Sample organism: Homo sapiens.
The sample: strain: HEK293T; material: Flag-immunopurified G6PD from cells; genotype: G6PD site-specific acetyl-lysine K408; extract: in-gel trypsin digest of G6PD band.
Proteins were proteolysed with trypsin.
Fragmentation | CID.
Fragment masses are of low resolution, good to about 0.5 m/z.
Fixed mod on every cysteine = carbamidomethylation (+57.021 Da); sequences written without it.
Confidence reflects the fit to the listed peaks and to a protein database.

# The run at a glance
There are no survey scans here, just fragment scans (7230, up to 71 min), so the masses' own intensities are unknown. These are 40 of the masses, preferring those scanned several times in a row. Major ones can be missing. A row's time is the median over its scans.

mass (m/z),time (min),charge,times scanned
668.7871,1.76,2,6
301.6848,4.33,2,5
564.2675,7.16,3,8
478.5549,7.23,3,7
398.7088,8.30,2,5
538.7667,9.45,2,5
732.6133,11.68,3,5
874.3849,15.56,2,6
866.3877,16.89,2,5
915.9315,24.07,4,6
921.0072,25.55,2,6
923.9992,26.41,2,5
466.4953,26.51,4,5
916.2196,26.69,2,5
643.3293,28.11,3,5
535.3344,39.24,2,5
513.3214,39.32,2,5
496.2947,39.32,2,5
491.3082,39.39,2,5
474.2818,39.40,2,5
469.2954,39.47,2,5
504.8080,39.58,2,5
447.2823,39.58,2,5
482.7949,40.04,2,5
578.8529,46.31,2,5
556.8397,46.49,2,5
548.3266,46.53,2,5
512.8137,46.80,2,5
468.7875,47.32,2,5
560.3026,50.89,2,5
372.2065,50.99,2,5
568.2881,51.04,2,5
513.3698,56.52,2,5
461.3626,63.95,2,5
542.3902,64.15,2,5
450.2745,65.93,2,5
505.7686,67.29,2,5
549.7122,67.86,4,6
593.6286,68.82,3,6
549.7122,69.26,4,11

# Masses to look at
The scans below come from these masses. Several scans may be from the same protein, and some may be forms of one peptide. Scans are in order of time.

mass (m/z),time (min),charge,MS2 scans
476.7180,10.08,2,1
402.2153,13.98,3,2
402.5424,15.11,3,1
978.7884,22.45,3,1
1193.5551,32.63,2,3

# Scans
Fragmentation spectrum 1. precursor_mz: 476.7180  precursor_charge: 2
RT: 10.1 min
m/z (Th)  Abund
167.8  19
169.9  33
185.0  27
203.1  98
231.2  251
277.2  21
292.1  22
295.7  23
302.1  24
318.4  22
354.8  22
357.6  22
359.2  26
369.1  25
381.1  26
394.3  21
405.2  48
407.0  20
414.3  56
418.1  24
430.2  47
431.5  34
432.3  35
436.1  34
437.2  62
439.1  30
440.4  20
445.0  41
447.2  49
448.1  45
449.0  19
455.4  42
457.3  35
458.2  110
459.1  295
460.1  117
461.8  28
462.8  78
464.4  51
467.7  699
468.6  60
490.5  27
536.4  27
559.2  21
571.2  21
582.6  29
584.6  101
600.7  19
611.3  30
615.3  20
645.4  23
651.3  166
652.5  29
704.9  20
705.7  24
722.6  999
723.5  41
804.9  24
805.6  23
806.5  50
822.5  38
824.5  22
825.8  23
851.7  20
Interpretation: TEADELM[Oxidation]K (99%)
Source protein: Glucose-6-phosphate 1-dehydrogenase (G6PD, P11413)
Annotated peaks: a2 203.1, b2 231.2, b3 302.1, p-H2O(2+) 467.7, y4 536.4, y5 651.3, y6 722.6, y6 isotope 723.5, b7 806.5

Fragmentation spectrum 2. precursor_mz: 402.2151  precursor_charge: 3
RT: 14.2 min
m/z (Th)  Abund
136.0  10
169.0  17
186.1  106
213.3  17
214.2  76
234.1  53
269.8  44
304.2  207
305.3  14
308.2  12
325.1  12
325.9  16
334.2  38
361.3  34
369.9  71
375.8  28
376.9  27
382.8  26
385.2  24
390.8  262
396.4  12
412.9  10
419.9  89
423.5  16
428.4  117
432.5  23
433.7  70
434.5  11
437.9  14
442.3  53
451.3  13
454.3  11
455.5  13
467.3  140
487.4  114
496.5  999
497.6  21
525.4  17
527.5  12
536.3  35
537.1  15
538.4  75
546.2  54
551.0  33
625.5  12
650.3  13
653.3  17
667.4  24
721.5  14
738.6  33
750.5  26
Interpretation: NVKLPDAYER (99%)
Source protein: Glucose-6-phosphate 1-dehydrogenase (G6PD, P11413)
Annotated peaks: a2 186.1, b2 214.2, y4(2+) 269.8, y2 304.2, b6(2+) 334.2, b7(2+) 369.9, y6(2+) 375.8, y7(2+) 432.5, b8-H2O(2+) 442.3, y3 467.3, y8-H2O(2+) 487.4, y8(2+) 496.5, y4 538.4, y9(2+) 546.2, b6 667.4, b7 738.6, y6 750.5

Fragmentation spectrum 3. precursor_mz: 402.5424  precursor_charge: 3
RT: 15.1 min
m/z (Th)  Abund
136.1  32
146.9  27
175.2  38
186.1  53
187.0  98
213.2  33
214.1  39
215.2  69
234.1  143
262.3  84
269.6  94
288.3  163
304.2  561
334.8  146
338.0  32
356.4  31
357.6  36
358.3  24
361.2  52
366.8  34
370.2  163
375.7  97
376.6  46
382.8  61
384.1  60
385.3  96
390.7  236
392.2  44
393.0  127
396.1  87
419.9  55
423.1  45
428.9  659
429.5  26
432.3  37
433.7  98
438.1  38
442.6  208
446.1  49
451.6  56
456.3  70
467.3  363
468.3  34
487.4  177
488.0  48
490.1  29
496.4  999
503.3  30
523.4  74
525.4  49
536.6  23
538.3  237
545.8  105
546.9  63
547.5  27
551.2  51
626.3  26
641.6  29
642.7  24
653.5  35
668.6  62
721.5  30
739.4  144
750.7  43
Against scan 2, this peptide measures about 0.98 Da heavier. Recurring here: scan 2's y2, y3, y4, y4(2+), y6(2+), y7(2+), y8(2+) and y9(2+).
Interpretation: N[Deamidated]VKLPDAYER (99%)
Source protein: Glucose-6-phosphate 1-dehydrogenase (G6PD, P11413)
Annotated peaks: Imm-Y 136.1, y1 175.2, b2 215.2, y3(2+) 234.1, y4(2+) 269.6, y2 304.2, b6(2+) 334.8, b7(2+) 370.2, y6(2+) 375.7, y7(2+) 432.3, b4 456.3, y3 467.3, y3 isotope 468.3, y8-H2O(2+) 487.4, y8(2+) 496.4, y4 538.3, y9(2+) 545.8, b7 739.4

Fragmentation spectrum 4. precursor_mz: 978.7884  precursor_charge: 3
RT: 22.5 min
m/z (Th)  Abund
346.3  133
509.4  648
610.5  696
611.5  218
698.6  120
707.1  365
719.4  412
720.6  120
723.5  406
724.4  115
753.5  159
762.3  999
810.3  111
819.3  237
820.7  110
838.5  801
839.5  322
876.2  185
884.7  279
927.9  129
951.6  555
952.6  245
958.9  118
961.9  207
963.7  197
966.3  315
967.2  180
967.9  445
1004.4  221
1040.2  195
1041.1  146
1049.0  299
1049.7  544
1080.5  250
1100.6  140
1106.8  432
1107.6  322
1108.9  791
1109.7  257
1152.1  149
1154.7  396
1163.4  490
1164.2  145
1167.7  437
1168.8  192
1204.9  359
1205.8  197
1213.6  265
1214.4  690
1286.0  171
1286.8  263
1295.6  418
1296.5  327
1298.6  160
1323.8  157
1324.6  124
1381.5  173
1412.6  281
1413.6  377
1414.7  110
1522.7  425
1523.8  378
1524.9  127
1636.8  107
Interpretation: unidentified

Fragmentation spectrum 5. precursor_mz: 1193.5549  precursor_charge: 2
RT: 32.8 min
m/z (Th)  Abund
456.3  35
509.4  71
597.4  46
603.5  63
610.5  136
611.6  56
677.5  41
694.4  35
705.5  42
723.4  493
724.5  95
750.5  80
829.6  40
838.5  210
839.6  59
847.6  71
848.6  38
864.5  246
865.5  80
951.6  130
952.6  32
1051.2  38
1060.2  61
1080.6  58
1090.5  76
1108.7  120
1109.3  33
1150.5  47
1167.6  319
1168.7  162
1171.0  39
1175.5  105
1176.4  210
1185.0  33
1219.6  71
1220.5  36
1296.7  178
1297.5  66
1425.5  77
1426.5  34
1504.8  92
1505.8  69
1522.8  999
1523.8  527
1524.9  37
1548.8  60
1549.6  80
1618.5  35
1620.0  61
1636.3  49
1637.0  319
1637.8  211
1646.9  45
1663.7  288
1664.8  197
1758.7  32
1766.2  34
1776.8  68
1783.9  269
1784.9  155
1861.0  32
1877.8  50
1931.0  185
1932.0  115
Interpretation: [Acetyl]-KPGMFFNPEESELDLTYGNR (50%) or K[Acetyl]PGMFFNPEESELDLTYGNR (50%)
Positional isomers that this scan does not fully resolve.
Source protein: Glucose-6-phosphate 1-dehydrogenase (G6PD, P11413)
Annotated peaks (first sequence): b4 456.3, y4 509.4, b5 603.5, b10(2+) or y5 610.5, y6-H2O 705.5, y6 723.4, y6 isotope 724.5, b6 750.5, y7 838.5, y7 isotope 839.6, b7-NH3 847.6, b7-NH3 isotope 848.6, b7 864.5, b7 isotope 865.5, y8 951.6, y8 isotope 952.6, y18(2+) 1060.2, y9 1080.6, b9 1090.5, y19(2+) 1108.7, y10-NH3 1150.5, y10 1167.6, y10 isotope 1168.7, b10 1219.6, b10 isotope 1220.5, y11 1296.7, y11 isotope 1297.5, y13-H2O 1504.8, y13 1522.8, y13 isotope 1523.8, b13 1548.8, y14 1637.0, y14 isotope 1637.8, b14-NH3 1646.9, b14 1663.7, b14 isotope 1664.8, b15 1776.8, y15 1783.9, y15 isotope 1784.9, b16-NH3 1861.0, b16 1877.8, y16 1931.0, y16 isotope 1932.0

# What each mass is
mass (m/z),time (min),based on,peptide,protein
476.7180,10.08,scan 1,TEADELM[Oxidation]K,G6PD
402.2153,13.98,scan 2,NVKLPDAYER,G6PD
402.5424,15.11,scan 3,N[Deamidated]VKLPDAYER,G6PD
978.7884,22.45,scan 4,not assigned,-
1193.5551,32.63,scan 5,[Acetyl]-KPGMFFNPEESELDLTYGNR (site uncertain),G6PD

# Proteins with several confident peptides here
- Scans 1, 2, 3 and 5: 3 peptides of Glucose-6-phosphate 1-dehydrogenase (G6PD, P11413). These scans cover residues 408-427, 430-439 and 490-497 of its 515 residues.